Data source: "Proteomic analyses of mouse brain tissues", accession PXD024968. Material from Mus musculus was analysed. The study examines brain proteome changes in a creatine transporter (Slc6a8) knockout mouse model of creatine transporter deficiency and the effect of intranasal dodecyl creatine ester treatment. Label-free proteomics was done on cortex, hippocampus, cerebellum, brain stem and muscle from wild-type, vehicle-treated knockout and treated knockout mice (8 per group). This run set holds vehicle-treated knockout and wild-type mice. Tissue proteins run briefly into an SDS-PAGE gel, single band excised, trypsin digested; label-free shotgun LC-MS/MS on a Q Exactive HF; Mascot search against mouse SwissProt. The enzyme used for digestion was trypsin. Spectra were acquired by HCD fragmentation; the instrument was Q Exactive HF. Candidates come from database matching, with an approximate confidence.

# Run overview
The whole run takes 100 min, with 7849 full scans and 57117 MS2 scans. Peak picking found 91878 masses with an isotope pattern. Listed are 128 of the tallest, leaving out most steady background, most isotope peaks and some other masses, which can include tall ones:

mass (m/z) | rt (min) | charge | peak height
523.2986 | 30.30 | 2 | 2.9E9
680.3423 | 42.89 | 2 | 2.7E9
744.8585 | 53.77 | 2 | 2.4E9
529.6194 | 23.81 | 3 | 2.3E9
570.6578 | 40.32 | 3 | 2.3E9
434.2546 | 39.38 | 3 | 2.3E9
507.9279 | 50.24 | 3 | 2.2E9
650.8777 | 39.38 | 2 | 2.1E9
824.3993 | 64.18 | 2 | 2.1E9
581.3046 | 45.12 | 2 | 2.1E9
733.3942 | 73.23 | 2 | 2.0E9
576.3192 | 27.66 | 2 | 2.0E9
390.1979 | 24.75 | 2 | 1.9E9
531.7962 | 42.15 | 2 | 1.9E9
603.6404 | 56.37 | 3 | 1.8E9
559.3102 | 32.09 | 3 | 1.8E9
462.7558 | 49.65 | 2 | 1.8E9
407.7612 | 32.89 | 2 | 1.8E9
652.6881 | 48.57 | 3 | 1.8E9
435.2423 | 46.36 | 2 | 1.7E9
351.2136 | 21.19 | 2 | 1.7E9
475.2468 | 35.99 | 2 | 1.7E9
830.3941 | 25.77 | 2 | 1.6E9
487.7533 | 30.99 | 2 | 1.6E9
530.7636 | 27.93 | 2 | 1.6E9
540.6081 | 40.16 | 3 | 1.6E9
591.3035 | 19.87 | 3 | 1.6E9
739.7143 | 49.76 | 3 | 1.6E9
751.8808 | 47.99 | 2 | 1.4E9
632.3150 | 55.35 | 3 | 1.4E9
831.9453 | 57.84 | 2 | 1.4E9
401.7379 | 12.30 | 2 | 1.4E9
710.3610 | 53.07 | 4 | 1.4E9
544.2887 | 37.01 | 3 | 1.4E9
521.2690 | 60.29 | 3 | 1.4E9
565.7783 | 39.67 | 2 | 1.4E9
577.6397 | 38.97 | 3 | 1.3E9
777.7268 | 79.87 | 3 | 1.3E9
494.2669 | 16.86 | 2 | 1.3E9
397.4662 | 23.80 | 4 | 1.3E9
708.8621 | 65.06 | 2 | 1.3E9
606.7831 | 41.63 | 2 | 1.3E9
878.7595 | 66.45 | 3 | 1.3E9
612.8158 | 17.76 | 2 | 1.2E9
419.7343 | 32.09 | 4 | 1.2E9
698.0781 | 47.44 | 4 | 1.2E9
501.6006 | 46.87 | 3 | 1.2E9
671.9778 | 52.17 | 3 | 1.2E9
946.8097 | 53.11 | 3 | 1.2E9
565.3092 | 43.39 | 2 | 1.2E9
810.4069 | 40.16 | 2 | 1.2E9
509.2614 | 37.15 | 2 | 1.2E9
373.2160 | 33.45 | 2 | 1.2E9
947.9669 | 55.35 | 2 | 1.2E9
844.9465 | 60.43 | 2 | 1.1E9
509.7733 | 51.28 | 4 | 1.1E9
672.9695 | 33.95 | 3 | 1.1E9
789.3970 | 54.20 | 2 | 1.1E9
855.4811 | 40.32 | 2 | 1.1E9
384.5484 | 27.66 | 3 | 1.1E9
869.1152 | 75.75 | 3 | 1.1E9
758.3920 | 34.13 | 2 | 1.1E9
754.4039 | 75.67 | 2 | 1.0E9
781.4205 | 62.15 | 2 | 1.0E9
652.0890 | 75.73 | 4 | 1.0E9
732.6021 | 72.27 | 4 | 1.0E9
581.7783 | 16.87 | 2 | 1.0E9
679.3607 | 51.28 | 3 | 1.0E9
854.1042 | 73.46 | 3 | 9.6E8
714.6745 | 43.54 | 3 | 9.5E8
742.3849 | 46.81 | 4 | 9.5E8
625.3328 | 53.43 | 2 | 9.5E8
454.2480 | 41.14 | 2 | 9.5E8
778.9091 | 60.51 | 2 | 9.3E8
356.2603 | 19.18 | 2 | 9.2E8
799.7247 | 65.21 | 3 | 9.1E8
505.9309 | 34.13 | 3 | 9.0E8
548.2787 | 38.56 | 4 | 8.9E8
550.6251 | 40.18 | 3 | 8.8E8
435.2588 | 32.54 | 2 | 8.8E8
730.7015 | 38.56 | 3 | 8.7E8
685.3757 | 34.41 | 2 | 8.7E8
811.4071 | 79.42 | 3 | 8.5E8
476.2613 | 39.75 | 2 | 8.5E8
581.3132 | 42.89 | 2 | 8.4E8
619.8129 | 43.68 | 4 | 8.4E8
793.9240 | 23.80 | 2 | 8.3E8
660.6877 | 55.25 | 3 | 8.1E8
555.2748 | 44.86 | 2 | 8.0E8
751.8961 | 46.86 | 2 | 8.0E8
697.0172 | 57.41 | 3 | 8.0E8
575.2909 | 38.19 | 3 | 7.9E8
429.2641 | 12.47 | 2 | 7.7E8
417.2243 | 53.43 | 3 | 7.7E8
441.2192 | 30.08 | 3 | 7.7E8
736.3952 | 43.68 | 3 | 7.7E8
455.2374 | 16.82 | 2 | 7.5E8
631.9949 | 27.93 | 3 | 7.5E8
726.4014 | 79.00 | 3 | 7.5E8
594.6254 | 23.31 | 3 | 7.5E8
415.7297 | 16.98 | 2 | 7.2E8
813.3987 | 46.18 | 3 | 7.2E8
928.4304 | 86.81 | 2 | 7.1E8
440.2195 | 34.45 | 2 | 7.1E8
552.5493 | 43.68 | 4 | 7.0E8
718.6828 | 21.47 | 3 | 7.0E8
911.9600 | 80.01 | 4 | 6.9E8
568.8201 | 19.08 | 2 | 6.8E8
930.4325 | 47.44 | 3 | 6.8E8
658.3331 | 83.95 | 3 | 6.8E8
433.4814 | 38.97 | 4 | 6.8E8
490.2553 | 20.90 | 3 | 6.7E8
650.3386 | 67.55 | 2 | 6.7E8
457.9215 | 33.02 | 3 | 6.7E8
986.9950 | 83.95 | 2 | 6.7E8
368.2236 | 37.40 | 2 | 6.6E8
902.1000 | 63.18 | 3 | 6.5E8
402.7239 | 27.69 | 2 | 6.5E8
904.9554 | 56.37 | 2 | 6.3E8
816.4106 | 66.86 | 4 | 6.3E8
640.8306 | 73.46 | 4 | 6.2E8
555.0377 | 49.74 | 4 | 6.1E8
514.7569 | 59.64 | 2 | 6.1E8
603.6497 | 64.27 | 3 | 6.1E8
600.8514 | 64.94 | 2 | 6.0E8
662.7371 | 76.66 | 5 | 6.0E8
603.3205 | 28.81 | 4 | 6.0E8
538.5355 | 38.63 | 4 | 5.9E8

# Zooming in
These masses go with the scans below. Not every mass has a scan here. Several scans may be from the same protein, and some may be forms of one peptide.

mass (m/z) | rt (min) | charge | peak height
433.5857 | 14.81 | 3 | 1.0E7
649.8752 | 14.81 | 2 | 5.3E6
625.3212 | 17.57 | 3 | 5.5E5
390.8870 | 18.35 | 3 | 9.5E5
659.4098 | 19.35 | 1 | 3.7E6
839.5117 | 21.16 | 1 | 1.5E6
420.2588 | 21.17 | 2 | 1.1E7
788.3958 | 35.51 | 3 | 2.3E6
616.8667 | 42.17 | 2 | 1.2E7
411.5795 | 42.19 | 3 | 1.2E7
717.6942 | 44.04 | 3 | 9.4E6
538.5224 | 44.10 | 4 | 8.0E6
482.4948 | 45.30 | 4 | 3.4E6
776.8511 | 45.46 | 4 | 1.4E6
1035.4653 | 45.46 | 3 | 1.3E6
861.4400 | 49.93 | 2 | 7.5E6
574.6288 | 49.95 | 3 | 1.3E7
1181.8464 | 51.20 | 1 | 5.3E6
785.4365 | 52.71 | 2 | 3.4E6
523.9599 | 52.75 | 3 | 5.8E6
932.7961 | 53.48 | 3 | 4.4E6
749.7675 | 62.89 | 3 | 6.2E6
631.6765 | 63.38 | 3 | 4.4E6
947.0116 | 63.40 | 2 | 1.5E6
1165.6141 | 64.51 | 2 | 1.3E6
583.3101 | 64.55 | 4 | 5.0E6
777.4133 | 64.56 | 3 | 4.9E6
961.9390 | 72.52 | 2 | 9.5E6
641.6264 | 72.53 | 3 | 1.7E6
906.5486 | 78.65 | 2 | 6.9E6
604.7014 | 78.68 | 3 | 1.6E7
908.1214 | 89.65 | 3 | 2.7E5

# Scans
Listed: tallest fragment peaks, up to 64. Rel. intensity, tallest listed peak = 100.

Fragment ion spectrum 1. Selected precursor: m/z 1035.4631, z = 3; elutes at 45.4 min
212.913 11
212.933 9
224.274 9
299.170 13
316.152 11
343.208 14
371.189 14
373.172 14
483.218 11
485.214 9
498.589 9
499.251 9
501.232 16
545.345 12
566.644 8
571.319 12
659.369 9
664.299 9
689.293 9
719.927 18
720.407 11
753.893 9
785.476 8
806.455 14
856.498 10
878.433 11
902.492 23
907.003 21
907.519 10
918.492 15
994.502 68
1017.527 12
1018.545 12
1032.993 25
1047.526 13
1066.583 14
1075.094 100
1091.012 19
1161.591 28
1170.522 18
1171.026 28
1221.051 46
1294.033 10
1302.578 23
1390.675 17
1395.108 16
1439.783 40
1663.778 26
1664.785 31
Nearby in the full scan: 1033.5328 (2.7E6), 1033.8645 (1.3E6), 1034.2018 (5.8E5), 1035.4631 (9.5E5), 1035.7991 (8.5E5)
Best match: SDIGQYTC(+57.02)DC(+57.02)GTDQTSGKLDIEDREIK, probability 90%
Fragment ions:
m/z 299.170: IGQ internal
m/z 316.152: b3
m/z 373.172: b4
m/z 483.218: b5-H2O
m/z 501.232: b5
m/z 545.345: y4
m/z 664.299: b6
m/z 902.492: y7
m/z 1017.527: y8
m/z 1032.993: y18++
m/z 1170.522: y20++
m/z 1171.026: y20++ M+1
m/z 1221.051: y21++
m/z 1302.578: y22++
m/z 1395.108: y24++

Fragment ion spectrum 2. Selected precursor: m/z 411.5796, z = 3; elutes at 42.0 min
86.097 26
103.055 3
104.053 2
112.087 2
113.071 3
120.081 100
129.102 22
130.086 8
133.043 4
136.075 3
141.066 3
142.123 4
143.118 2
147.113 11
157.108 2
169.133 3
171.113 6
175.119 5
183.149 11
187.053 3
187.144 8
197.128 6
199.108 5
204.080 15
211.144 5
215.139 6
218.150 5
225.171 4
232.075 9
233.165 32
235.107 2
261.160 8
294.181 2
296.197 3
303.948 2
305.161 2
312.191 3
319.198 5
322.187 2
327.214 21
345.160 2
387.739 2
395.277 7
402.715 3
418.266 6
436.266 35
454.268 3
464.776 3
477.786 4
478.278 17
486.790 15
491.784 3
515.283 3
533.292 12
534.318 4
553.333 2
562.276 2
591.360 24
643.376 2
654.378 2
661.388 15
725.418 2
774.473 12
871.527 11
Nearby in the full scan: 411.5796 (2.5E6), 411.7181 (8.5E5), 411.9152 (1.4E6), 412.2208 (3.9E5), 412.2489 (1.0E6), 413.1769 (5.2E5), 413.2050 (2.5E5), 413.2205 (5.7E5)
Best match: FLTPLKDVTAK, probability 99%
Fragment ions:
m/z 86.097: immonium L/I
m/z 120.081: immonium F
m/z 129.102: y1-H2O
m/z 130.086: y1-NH3
m/z 147.113: y1
m/z 171.113: TP-CO internal
m/z 183.149: PL-CO internal
m/z 187.144: LT-CO internal
m/z 197.128: LT-H2O internal
m/z 199.108: TP internal
m/z 211.144: PL internal
m/z 215.139: LT internal
m/z 218.150: y2
m/z 233.165: a2
m/z 261.160: b2
m/z 294.181: LTP-H2O internal
m/z 312.191: LTP internal
m/z 319.198: y3
m/z 387.739: y7++
m/z 418.266: y4
m/z 436.266: y8++
m/z 454.268: PLKD internal
m/z 477.786: y9-H2O++
m/z 478.278: y9-NH3++
m/z 486.790: y9++
m/z 515.283: y5-H2O
m/z 533.292: y5
m/z 553.333: PLKDV internal
m/z 643.376: y6-H2O
m/z 654.378: PLKDVT internal
m/z 661.388: y6
m/z 774.473: y7
m/z 871.527: y8

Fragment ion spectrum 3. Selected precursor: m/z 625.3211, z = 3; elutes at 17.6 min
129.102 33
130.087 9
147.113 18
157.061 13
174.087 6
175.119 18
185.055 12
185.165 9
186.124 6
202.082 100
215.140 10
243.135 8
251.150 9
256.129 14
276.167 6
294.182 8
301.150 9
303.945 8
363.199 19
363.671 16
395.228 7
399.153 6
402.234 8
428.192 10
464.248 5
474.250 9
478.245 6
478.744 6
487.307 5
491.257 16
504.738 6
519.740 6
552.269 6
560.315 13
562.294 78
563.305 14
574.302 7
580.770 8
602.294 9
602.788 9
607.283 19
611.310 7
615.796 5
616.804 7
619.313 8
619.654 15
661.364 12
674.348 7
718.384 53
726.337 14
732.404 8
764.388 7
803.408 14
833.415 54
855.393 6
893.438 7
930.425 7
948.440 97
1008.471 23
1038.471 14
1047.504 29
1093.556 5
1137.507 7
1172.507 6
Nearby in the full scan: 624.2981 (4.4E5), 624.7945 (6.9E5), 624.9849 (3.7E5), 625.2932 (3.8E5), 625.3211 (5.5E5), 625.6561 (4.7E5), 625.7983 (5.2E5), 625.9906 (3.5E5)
Best match: RVSMHDEGKTHSITFK via the M+1 peak, probability 90%
Fragment ions:
m/z 129.102: y1-H2O
m/z 130.087: y1-NH3
m/z 147.113: y1
m/z 294.182: y2
m/z 363.671: b6++
m/z 395.228: y3
m/z 428.192: b7++
m/z 474.250: b4
m/z 611.310: b5
m/z 619.313: prec-NH3+++
m/z 726.337: b6
m/z 732.404: y6

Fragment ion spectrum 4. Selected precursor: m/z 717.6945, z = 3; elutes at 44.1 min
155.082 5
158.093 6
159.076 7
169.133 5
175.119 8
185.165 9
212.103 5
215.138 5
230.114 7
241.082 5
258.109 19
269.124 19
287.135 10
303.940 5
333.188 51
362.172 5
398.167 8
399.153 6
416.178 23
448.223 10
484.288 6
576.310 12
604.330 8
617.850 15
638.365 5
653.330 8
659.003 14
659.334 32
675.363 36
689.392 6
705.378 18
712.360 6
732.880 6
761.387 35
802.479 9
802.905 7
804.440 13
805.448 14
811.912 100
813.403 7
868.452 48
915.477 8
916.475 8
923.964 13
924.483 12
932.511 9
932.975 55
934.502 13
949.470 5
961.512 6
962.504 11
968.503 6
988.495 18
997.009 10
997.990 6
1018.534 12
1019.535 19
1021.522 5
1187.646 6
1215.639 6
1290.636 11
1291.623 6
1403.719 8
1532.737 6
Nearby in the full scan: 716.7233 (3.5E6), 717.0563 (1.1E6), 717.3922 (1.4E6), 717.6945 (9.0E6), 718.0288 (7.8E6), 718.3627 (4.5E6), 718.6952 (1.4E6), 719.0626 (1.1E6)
Best match: GTQEITGDDRFELIKDGTR, probability 99%
Fragment ions:
m/z 158.093: y1-NH3
m/z 159.076: b2
m/z 175.119: y1
m/z 212.103: TQ-H2O internal
m/z 215.138: IT internal
m/z 230.114: TQ internal
m/z 258.109: QE internal
m/z 269.124: b3-H2O
m/z 287.135: b3
m/z 333.188: y3
m/z 398.167: b4-H2O
m/z 399.153: b4-NH3
m/z 416.178: b4
m/z 576.310: y5
m/z 617.850: y10++
m/z 675.363: y11++
m/z 689.392: y6
m/z 732.880: y12++
m/z 761.387: y13++
m/z 802.479: y7
m/z 802.905: y14-H2O++
m/z 811.912: y14++
m/z 868.452: y15++
m/z 923.964: y16-H2O++
m/z 932.975: y16++
m/z 988.495: y17-NH3++
m/z 997.009: y17++

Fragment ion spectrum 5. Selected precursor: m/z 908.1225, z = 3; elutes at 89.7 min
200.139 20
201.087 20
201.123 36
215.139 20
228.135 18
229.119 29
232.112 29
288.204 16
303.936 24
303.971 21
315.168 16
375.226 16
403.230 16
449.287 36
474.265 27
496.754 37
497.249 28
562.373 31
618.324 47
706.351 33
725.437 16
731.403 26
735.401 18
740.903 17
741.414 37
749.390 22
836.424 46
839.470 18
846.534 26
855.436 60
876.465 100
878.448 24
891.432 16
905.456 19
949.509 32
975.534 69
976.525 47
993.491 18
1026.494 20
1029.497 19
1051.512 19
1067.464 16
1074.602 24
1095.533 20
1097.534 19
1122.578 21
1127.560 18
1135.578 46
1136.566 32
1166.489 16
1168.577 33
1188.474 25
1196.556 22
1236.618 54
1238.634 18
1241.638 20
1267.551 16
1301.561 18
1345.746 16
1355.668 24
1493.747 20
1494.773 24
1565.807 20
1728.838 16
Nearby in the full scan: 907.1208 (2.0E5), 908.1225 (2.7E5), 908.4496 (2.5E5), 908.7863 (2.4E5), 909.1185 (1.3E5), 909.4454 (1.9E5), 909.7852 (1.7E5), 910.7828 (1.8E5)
Best match: HVLVLYNC(+57.02)QLDMTGEISFQAANAK, probability 90%
Fragment ions:
m/z 200.139: y2-H2O
m/z 201.123: y2-NH3
m/z 315.168: y3-NH3
m/z 403.230: y4
m/z 449.287: b4
m/z 474.265: y5
m/z 562.373: b5
m/z 725.437: b6
m/z 749.390: y7
m/z 836.424: y8
m/z 839.470: b7
m/z 949.509: y9
m/z 1127.560: b9
m/z 1135.578: y11
m/z 1236.618: y12
m/z 1355.668: b11

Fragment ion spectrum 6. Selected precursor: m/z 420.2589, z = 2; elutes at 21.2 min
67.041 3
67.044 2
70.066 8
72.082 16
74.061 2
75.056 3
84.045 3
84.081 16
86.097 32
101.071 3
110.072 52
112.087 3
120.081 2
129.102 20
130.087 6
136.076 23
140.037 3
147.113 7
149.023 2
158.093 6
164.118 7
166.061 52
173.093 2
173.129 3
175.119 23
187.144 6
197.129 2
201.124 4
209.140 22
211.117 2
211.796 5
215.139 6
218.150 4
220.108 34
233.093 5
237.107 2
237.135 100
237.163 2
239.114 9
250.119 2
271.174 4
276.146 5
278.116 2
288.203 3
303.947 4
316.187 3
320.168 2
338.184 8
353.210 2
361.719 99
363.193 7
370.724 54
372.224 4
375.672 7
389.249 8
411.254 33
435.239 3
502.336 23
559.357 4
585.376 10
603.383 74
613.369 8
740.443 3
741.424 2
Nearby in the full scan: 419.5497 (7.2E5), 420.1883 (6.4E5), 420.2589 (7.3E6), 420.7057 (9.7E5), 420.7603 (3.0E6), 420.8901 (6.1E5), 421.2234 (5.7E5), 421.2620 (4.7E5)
Best match: VHTLTLR, probability 99%
Fragment ions:
m/z 72.082: immonium V
m/z 74.061: immonium T
m/z 86.097: immonium L/I
m/z 110.072: immonium H
m/z 112.087: immonium R-NH3
m/z 158.093: y1-NH3
m/z 175.119: y1
m/z 187.144: TL-CO internal
m/z 197.129: TL-H2O internal
m/z 209.140: a2
m/z 211.117: HT-CO internal
m/z 215.139: TL internal
m/z 237.135: b2
m/z 239.114: HT internal
m/z 271.174: y2-NH3
m/z 288.203: y2
m/z 316.187: TLT internal
m/z 320.168: b3-H2O
m/z 338.184: b3
m/z 361.719: y6-H2O++
m/z 370.724: y6++
m/z 372.224: y3-NH3
m/z 389.249: y3
m/z 411.254: prec-H2O++
m/z 502.336: y4
m/z 585.376: y5-H2O
m/z 603.383: y5
m/z 740.443: y6

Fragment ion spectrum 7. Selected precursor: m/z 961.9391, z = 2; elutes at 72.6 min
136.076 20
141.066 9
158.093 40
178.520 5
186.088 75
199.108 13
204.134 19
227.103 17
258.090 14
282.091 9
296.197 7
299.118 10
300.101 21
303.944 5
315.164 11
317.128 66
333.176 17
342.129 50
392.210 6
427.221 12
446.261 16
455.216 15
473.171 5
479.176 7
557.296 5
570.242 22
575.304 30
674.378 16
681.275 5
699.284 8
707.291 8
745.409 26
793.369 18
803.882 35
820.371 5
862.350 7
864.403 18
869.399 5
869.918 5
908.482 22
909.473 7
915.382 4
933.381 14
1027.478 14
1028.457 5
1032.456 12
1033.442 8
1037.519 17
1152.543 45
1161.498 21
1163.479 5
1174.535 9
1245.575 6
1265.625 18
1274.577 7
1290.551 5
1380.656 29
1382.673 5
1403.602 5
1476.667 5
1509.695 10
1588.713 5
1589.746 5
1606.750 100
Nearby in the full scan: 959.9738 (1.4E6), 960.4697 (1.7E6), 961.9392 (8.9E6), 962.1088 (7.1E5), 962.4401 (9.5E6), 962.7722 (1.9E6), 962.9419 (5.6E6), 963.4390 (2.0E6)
Best match: NAMPEDIDEYAVEIEGK, probability 99%
Fragment ions:
m/z 136.076: immonium Y
m/z 158.093: a2
m/z 186.088: b2
m/z 199.108: PE-CO internal
m/z 204.134: y2
m/z 227.103: PE internal
m/z 299.118: b3-H2O
m/z 300.101: b3-NH3
m/z 315.164: y3-H2O
m/z 317.128: b3
m/z 333.176: y3
m/z 342.129: PED internal
m/z 446.261: y4
m/z 455.216: PEDI internal
m/z 473.171: MPED internal
m/z 479.176: DEYA internal
m/z 557.296: y5-H2O
m/z 570.242: PEDID internal
m/z 575.304: y5
m/z 674.378: y6
m/z 699.284: PEDIDE internal
m/z 745.409: y7
m/z 803.882: y14++
m/z 869.399: y15++
m/z 1037.519: y9
m/z 1152.543: y10
m/z 1265.625: y11
m/z 1380.656: y12
m/z 1509.695: y13
m/z 1606.750: y14

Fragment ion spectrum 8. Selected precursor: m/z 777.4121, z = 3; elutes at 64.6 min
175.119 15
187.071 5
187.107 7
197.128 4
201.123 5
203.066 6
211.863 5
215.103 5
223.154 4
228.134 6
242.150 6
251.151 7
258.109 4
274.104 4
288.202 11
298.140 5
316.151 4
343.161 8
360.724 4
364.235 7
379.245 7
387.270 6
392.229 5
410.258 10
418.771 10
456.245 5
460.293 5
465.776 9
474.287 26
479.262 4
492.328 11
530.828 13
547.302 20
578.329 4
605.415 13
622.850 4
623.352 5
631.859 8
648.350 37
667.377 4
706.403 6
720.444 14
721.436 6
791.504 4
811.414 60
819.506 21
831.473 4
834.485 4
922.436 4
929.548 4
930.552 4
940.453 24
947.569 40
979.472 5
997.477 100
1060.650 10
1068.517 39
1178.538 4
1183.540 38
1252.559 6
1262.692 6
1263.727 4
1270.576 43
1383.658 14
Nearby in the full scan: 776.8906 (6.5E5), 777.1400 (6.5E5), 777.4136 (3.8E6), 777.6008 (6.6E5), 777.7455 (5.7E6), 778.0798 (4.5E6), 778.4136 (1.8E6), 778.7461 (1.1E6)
Best match: KLHIIDVQLSDAGEYTC(+57.02)VLR, probability 99%
Fragment ions:
m/z 175.119: y1
m/z 187.071: DA internal
m/z 187.107: DV-CO internal
m/z 201.123: LS internal
m/z 203.066: SD internal
m/z 215.103: DV internal
m/z 223.154: LH-CO internal
m/z 228.134: VQ internal
m/z 242.150: QL internal
m/z 251.151: LH internal
m/z 258.109: AGE internal
m/z 274.104: SDA internal
m/z 288.202: y2
m/z 298.140: LSD-H2O internal
m/z 316.151: LSD internal
m/z 343.161: DVQ internal
m/z 360.724: b6++
m/z 364.235: LHI internal
m/z 379.245: b3
m/z 387.270: y3
m/z 410.258: b7++
m/z 456.245: IDVQ internal
m/z 465.776: b8-NH3++
m/z 474.287: b8++
m/z 479.262: HIID internal
m/z 492.328: b4
m/z 530.828: b9++
m/z 547.302: y4
m/z 605.415: b5
m/z 622.850: b11-H2O++
m/z 623.352: b11-H2O++ M+1
m/z 631.859: b11++
m/z 648.350: y5
m/z 667.377: b12++
m/z 720.444: b6
m/z 811.414: y6
m/z 819.506: b7
m/z 922.436: y7-H2O
m/z 929.548: b8-H2O
m/z 930.552: b8-H2O M+1
m/z 940.453: y7
m/z 947.569: b8
m/z 979.472: y8-H2O
m/z 997.477: y8
m/z 1060.650: b9
m/z 1068.517: y9
m/z 1183.540: y10
m/z 1252.559: y11-H2O
m/z 1270.576: y11
m/z 1383.658: y12

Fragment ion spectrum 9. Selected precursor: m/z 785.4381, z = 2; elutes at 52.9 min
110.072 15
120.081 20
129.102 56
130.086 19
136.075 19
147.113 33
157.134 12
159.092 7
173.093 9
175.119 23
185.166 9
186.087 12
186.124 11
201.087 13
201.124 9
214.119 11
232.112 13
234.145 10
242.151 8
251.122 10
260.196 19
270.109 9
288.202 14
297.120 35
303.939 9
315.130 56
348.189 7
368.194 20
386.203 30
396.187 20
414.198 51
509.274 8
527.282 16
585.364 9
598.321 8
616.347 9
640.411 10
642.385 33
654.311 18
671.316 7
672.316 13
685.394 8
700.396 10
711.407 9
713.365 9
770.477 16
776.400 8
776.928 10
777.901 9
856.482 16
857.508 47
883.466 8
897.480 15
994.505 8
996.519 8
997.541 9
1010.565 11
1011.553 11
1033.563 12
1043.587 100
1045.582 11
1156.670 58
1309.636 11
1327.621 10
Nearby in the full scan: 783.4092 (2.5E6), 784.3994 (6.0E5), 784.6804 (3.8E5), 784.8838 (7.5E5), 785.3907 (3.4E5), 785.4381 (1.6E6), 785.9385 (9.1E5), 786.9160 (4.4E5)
Best match: EANVIWSKGPDIIK, probability 99%
Fragment ions:
m/z 129.102: y1-H2O
m/z 130.086: y1-NH3
m/z 147.113: y1
m/z 159.092: immonium W
m/z 173.093: a2
m/z 186.087: AN internal
m/z 186.124: KG internal
m/z 201.087: b2
m/z 214.119: NV internal
m/z 260.196: y2
m/z 270.109: GPD internal
m/z 297.120: b3-H2O
m/z 315.130: b3
m/z 386.203: a4
m/z 396.187: b4-H2O
m/z 414.198: b4
m/z 509.274: b5-H2O
m/z 527.282: b5
m/z 585.364: y5
m/z 642.385: y6
m/z 685.394: y12++
m/z 713.365: b6
m/z 770.477: y7
m/z 776.928: prec-NH3++
m/z 857.508: y8
m/z 1043.587: y9
m/z 1156.670: y10

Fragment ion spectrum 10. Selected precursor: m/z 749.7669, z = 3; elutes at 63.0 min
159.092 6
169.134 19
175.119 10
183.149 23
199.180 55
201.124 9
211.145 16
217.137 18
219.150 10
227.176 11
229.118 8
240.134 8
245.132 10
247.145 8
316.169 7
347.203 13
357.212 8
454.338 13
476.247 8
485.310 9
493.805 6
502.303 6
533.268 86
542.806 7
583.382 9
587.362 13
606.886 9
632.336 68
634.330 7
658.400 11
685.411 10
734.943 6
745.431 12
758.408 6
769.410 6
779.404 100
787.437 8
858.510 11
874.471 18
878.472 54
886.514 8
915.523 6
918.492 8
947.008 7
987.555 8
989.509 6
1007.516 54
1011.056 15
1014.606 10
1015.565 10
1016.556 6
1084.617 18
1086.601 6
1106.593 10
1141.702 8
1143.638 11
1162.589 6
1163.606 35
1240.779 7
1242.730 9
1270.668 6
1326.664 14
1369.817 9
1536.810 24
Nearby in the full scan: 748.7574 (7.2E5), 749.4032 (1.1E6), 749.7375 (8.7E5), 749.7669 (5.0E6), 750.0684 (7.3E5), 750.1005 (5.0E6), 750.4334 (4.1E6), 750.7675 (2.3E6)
Best match: LIKVEKPLYGVEVFVGETAR, probability 99%
Fragment ions:
m/z 169.134: b3-H2O++
m/z 175.119: y1
m/z 183.149: PL-CO internal
m/z 199.180: a2
m/z 201.124: VE-CO internal
m/z 211.145: PL internal
m/z 219.150: VF-CO internal
m/z 227.176: b2
m/z 229.118: VE internal
m/z 247.145: VF internal
m/z 347.203: y3
m/z 357.212: KVE internal
m/z 454.338: b4
m/z 476.247: y4
m/z 485.310: KVEK internal
m/z 502.303: KPLY internal
m/z 533.268: y5
m/z 583.382: b5
m/z 632.336: y6
m/z 685.411: b12++
m/z 734.943: b13++
m/z 779.404: y7
m/z 878.472: y8
m/z 886.514: b16++
m/z 947.008: y17++
m/z 989.509: y9-H2O
m/z 1007.516: y9
m/z 1011.056: y18++
m/z 1106.593: y10
m/z 1141.702: b10
m/z 1163.606: y11
m/z 1240.779: b11
m/z 1326.664: y12
m/z 1369.817: b12
m/z 1536.810: y14
Likely co-fragmented peptide: IMAVNKYGVGEPLESAPVLMK, charge 3, m/z 749.40; its peaks: b2 245.132, b3 316.169, y5 587.362, y6 658.400, y7 745.431, y8 874.471, y9 987.555, b11 1162.589, y12 1270.668

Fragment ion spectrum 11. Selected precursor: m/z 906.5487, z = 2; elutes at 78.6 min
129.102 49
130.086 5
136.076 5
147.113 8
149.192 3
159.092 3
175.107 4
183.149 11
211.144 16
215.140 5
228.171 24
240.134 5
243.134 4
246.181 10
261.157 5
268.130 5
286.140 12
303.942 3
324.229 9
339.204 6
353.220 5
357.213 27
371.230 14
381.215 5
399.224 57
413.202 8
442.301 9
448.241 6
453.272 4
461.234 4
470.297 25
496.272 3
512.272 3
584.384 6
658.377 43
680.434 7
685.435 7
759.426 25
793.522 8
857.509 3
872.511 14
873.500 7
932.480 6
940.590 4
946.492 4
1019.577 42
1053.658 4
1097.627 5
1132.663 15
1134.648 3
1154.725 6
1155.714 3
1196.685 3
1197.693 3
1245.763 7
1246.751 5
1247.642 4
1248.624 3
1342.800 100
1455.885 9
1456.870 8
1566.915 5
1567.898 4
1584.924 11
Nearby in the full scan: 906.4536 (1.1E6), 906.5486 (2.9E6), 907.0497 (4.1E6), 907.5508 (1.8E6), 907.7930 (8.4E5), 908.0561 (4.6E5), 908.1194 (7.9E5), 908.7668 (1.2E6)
Best match: VKELPLIFITPLSDVK, probability 99%
Fragment ions:
m/z 129.102: y1-H2O
m/z 130.086: y1-NH3
m/z 147.113: y1
m/z 211.144: b2-NH3
m/z 215.140: IT internal
m/z 228.171: b2
m/z 243.134: EL internal
m/z 246.181: y2
m/z 324.229: LPL internal
m/z 339.204: b3-H2O
m/z 353.220: KEL-H2O internal
m/z 357.213: b3
m/z 371.230: KEL internal
m/z 399.224: TPLS internal
m/z 413.202: PLSD internal
m/z 442.301: a4
m/z 448.241: y4
m/z 453.272: b4-NH3
m/z 470.297: b4
m/z 512.272: PLSDV internal
m/z 584.384: PLIFI internal
m/z 658.377: y6
m/z 680.434: b6
m/z 759.426: y7
m/z 793.522: b7
m/z 872.511: y8
m/z 940.590: b8
m/z 1019.577: y9
m/z 1132.663: y10
m/z 1154.725: b10
m/z 1342.800: y12
m/z 1455.885: y13
m/z 1566.915: b14
m/z 1567.898: y14-NH3
m/z 1584.924: y14

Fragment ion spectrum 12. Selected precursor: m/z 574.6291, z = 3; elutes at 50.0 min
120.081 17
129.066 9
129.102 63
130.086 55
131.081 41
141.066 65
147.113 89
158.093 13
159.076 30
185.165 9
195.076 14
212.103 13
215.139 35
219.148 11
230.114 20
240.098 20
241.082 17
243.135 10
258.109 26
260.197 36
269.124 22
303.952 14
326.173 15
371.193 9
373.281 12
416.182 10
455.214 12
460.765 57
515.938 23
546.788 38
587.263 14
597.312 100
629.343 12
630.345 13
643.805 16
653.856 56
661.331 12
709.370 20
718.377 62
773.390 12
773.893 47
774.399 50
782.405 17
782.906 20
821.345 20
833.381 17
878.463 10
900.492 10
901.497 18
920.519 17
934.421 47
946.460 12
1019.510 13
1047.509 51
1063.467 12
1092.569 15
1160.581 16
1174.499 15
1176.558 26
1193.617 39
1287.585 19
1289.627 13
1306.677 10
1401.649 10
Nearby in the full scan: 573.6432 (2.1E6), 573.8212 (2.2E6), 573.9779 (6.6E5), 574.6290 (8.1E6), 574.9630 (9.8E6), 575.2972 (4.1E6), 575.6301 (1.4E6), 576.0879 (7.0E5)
Compared with scan 4, the neutral mass is about 429.20 Da lighter. Recurring here: that scan's b2 and b4. Moved by the same mass, divided by the ion's charge: scan 4's y5 to 147.113 (y1 here), y6 to 260.197 (y2 here), y7 to 373.281 (y3 here), y11++ to 460.765 (y7++ here), y13++ to 546.788 (y9++ here).
Best match: GTQEITGDDRFELIK, probability 99%
Fragment ions:
m/z 120.081: immonium F
m/z 129.102: y1-H2O
m/z 130.086: y1-NH3
m/z 131.081: a2
m/z 141.066: b2-H2O
m/z 147.113: y1
m/z 159.076: b2
m/z 212.103: TQ-H2O internal
m/z 215.139: IT internal
m/z 230.114: TQ internal
m/z 240.098: QE-H2O internal
m/z 243.135: EI internal
m/z 258.109: QE internal
m/z 260.197: y2
m/z 269.124: b3-H2O
m/z 371.193: QEI internal
m/z 373.281: y3
m/z 416.182: b4
m/z 460.765: y7++
m/z 546.788: y9++
m/z 597.312: y10++
m/z 653.856: y11++
m/z 709.370: y12-H2O++
m/z 718.377: y12++
m/z 773.893: y13-NH3++
m/z 774.399: y13-NH3++ M+1
m/z 782.405: y13++
m/z 782.906: y13++ M+1
m/z 920.519: y7
m/z 1092.569: y9
m/z 1193.617: y10

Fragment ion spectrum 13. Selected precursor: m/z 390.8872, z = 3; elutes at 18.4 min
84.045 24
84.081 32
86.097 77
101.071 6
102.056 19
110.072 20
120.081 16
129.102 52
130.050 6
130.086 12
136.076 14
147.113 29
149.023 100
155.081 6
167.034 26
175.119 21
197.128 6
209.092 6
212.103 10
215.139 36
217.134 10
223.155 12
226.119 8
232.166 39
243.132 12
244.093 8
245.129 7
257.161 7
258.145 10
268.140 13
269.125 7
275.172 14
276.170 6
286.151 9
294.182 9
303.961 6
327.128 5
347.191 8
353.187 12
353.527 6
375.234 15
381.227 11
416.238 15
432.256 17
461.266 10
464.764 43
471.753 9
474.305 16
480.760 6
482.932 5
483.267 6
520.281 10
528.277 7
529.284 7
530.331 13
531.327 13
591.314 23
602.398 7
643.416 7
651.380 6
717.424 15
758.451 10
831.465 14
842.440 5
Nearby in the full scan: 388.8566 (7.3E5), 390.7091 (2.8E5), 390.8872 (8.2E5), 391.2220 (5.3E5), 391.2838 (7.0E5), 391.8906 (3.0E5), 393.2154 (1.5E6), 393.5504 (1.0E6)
Best match: LEPNDKVVTR, probability 99%
Fragment ions:
m/z 84.045: immonium E-H2O
m/z 84.081: immonium K-NH3
m/z 86.097: immonium L/I
m/z 102.056: immonium E
m/z 175.119: y1
m/z 215.139: a2
m/z 243.132: b2
m/z 276.170: y2
m/z 327.128: PND internal
m/z 375.234: y3
m/z 416.238: y7++
m/z 464.764: y8++
m/z 474.305: y4
m/z 520.281: y9-H2O++
m/z 529.284: y9++
m/z 602.398: y5
m/z 717.424: y6
m/z 831.465: y7

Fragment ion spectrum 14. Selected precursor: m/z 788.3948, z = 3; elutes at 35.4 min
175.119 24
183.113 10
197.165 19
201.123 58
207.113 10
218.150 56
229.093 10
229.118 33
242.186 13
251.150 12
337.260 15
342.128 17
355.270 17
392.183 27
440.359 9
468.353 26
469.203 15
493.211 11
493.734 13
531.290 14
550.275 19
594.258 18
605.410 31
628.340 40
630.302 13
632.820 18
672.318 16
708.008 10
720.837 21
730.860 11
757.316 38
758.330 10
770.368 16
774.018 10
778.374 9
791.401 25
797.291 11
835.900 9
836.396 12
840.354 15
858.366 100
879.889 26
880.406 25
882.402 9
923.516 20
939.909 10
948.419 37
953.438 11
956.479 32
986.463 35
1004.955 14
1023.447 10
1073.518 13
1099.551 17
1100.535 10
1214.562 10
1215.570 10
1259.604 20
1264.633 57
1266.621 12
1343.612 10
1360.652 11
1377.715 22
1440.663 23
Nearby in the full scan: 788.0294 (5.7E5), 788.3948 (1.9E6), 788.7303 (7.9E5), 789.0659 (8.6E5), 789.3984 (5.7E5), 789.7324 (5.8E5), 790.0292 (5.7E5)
Best match: KLIIHGC(+57.02)TPEDIKTYTC(+57.02)DAK, probability 99%
Fragment ions:
m/z 201.123: y2-NH3
m/z 218.150: y2
m/z 229.118: DI internal
m/z 242.186: b2
m/z 251.150: IH internal
m/z 337.260: b3-H2O
m/z 342.128: PED internal
m/z 355.270: b3
m/z 440.359: a4
m/z 468.353: b4
m/z 493.211: y4
m/z 493.734: y8++
m/z 550.275: y9++
m/z 594.258: y5
m/z 605.410: b5
m/z 632.820: b11++
m/z 672.318: y11++
m/z 720.837: y12++
m/z 757.316: y6
m/z 840.354: y7-H2O
m/z 858.366: y7
m/z 879.889: y15++
m/z 923.516: b8
m/z 939.909: y16-NH3++
m/z 948.419: y16++
m/z 986.463: y8
m/z 1004.955: y17++
m/z 1073.518: b18++
m/z 1099.551: y9
m/z 1100.535: b19-NH3++
m/z 1214.562: y10
m/z 1215.570: y10 M+1
m/z 1264.633: b11
m/z 1343.612: y11
m/z 1377.715: b12
m/z 1440.663: y12

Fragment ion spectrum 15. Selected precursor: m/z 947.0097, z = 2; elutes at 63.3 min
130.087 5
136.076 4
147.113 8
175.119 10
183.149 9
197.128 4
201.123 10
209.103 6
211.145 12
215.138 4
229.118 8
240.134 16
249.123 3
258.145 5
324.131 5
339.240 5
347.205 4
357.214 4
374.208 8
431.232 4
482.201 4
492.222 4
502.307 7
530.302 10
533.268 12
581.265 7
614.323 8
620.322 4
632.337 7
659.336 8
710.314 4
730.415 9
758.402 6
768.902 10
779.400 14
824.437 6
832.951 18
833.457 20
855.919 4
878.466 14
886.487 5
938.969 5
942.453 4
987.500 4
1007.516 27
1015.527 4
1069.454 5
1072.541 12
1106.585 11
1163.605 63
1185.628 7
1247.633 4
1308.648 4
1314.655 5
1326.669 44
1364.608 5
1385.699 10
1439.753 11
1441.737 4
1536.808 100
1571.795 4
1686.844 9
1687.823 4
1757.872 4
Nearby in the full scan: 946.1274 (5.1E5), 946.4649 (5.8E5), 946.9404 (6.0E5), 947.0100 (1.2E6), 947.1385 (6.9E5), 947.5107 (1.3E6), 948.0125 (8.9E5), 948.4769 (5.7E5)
Against scan 10, the neutral mass is about 354.27 Da lighter. Shared peaks include that scan's y6, y7, y8, y9, y10, y11, y12 and y14.
Best match: VEKPLYGVEVFVGETAR, probability 99%
Fragment ions:
m/z 136.076: immonium Y
m/z 175.119: y1
m/z 183.149: PL-CO internal
m/z 201.123: a2
m/z 211.145: PL internal
m/z 229.118: b2
m/z 240.134: EK-H2O internal
m/z 258.145: EK internal
m/z 339.240: KPL internal
m/z 347.205: y3
m/z 357.214: b3
m/z 374.208: PLY internal
m/z 431.232: y8-NH3++
m/z 533.268: y5
m/z 614.323: y6-H2O
m/z 632.337: y6
m/z 659.336: PLYGVE internal
m/z 730.415: b6
m/z 768.902: y14++
m/z 779.400: y7
m/z 824.437: b15++
m/z 832.951: y15++
m/z 833.457: y15++ M+1
m/z 878.466: y8
m/z 1007.516: y9
m/z 1106.585: y10
m/z 1163.605: y11
m/z 1308.648: y12-H2O
m/z 1326.669: y12
m/z 1439.753: y13
m/z 1536.808: y14

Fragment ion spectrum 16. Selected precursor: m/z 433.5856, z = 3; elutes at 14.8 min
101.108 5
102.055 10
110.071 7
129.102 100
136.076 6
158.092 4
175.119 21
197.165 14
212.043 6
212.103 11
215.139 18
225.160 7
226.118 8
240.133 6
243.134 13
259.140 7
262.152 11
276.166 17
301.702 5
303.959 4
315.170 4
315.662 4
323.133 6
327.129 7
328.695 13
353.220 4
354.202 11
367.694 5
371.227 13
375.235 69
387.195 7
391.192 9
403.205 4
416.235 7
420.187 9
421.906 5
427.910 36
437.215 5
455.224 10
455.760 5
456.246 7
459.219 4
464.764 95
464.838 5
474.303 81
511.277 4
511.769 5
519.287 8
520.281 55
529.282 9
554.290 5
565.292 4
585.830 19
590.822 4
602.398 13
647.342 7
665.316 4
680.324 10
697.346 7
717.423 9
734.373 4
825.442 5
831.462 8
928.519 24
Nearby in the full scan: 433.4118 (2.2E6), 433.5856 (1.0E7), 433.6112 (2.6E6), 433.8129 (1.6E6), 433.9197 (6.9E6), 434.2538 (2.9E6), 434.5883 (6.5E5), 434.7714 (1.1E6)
Relative to scan 13, the neutral mass is about 128.10 Da heavier. Recurring here: that scan's y3, y4, y5, y6, y7, y7++, y8++ and y9++. Shifted by that mass: that scan's b2 to 371.227 (b3 here).
Best match: KLEPNDKVVTR, probability 99%
Fragment ions:
m/z 101.108: a1
m/z 102.055: immonium E
m/z 158.092: y1-NH3
m/z 175.119: y1
m/z 212.103: PN internal
m/z 215.139: LE-CO internal
m/z 225.160: b2-NH3
m/z 243.134: LE internal
m/z 259.140: y2-NH3
m/z 276.166: y2
m/z 301.702: y5++
m/z 327.129: PND internal
m/z 353.220: b3-H2O
m/z 354.202: b3-NH3
m/z 371.227: b3
m/z 375.235: y3
m/z 416.235: y7++
m/z 427.910: prec-NH3+++
m/z 455.224: PNDK internal
m/z 455.760: y8-H2O++
m/z 456.246: y8-NH3++
m/z 464.764: y8++
m/z 474.303: y4
m/z 520.281: y9-H2O++
m/z 529.282: y9++
m/z 554.290: PNDKV internal
m/z 565.292: b5-NH3
m/z 585.830: y10++
m/z 602.398: y5
m/z 680.324: b6-NH3
m/z 697.346: b6
m/z 717.423: y6
m/z 825.442: b7
m/z 831.462: y7
m/z 928.519: y8

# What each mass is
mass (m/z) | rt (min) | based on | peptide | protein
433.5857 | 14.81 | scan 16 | KLEPNDKVVTR | Ttn
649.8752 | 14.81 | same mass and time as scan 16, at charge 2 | KLEPNDKVVTR | Ttn
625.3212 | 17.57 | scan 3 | RVSMHDEGKTHSITFK via the M+1 peak | Ttn
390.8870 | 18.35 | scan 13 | LEPNDKVVTR | Ttn
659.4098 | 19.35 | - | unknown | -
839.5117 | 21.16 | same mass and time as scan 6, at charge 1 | VHTLTLR | Ttn
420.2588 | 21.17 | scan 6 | VHTLTLR | Ttn
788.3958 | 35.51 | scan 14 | KLIIHGC(+57.02)TPEDIKTYTC(+57.02)DAK | Ttn
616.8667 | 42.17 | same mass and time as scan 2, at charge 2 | FLTPLKDVTAK | Ttn
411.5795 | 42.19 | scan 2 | FLTPLKDVTAK | Ttn
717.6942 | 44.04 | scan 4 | GTQEITGDDRFELIKDGTR | Ttn
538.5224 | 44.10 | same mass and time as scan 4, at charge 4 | GTQEITGDDRFELIKDGTR | Ttn
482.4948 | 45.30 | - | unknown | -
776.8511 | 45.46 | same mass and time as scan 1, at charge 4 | SDIGQYTC(+57.02)DC(+57.02)GTDQTSGKLDIEDREIK | Ttn
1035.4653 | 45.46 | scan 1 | SDIGQYTC(+57.02)DC(+57.02)GTDQTSGKLDIEDREIK | Ttn
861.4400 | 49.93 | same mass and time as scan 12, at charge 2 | GTQEITGDDRFELIK | Ttn
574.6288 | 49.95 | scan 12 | GTQEITGDDRFELIK | Ttn
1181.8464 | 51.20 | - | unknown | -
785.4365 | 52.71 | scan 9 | EANVIWSKGPDIIK | Ttn
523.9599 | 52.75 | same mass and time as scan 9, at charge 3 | EANVIWSKGPDIIK | Ttn
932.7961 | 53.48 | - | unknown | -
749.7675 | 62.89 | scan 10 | LIKVEKPLYGVEVFVGETAR | Ttn
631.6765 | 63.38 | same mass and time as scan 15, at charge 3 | VEKPLYGVEVFVGETAR | Ttn
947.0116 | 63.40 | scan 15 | VEKPLYGVEVFVGETAR | Ttn
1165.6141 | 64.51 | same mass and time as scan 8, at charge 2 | KLHIIDVQLSDAGEYTC(+57.02)VLR | Ttn
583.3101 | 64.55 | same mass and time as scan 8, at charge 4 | KLHIIDVQLSDAGEYTC(+57.02)VLR | Ttn
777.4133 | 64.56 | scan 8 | KLHIIDVQLSDAGEYTC(+57.02)VLR | Ttn
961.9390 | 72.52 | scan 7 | NAMPEDIDEYAVEIEGK | Ttn
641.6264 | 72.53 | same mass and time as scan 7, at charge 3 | NAMPEDIDEYAVEIEGK | Ttn
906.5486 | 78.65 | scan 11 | VKELPLIFITPLSDVK | Ttn
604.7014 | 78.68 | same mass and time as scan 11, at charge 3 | VKELPLIFITPLSDVK | Ttn
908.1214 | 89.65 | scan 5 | HVLVLYNC(+57.02)QLDMTGEISFQAANAK | Ttn

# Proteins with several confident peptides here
- Scans 1, 2, 3, 4, 5, 6, 7, 8, 9, 10, 11, 12, 13, 14, 15 and 16: 16 peptides of Titin (Ttn, A2ASS6). These scans cover residues 12963-12982, 13157-13173, 13301-13314, 13539-13558, 13594-13617, 13624-13639, 13664-13682, 13720-13730, 13762-13777, 13871-13897, 14023-14033, 14038-14044 and 14129-14148 of its 35213 residues.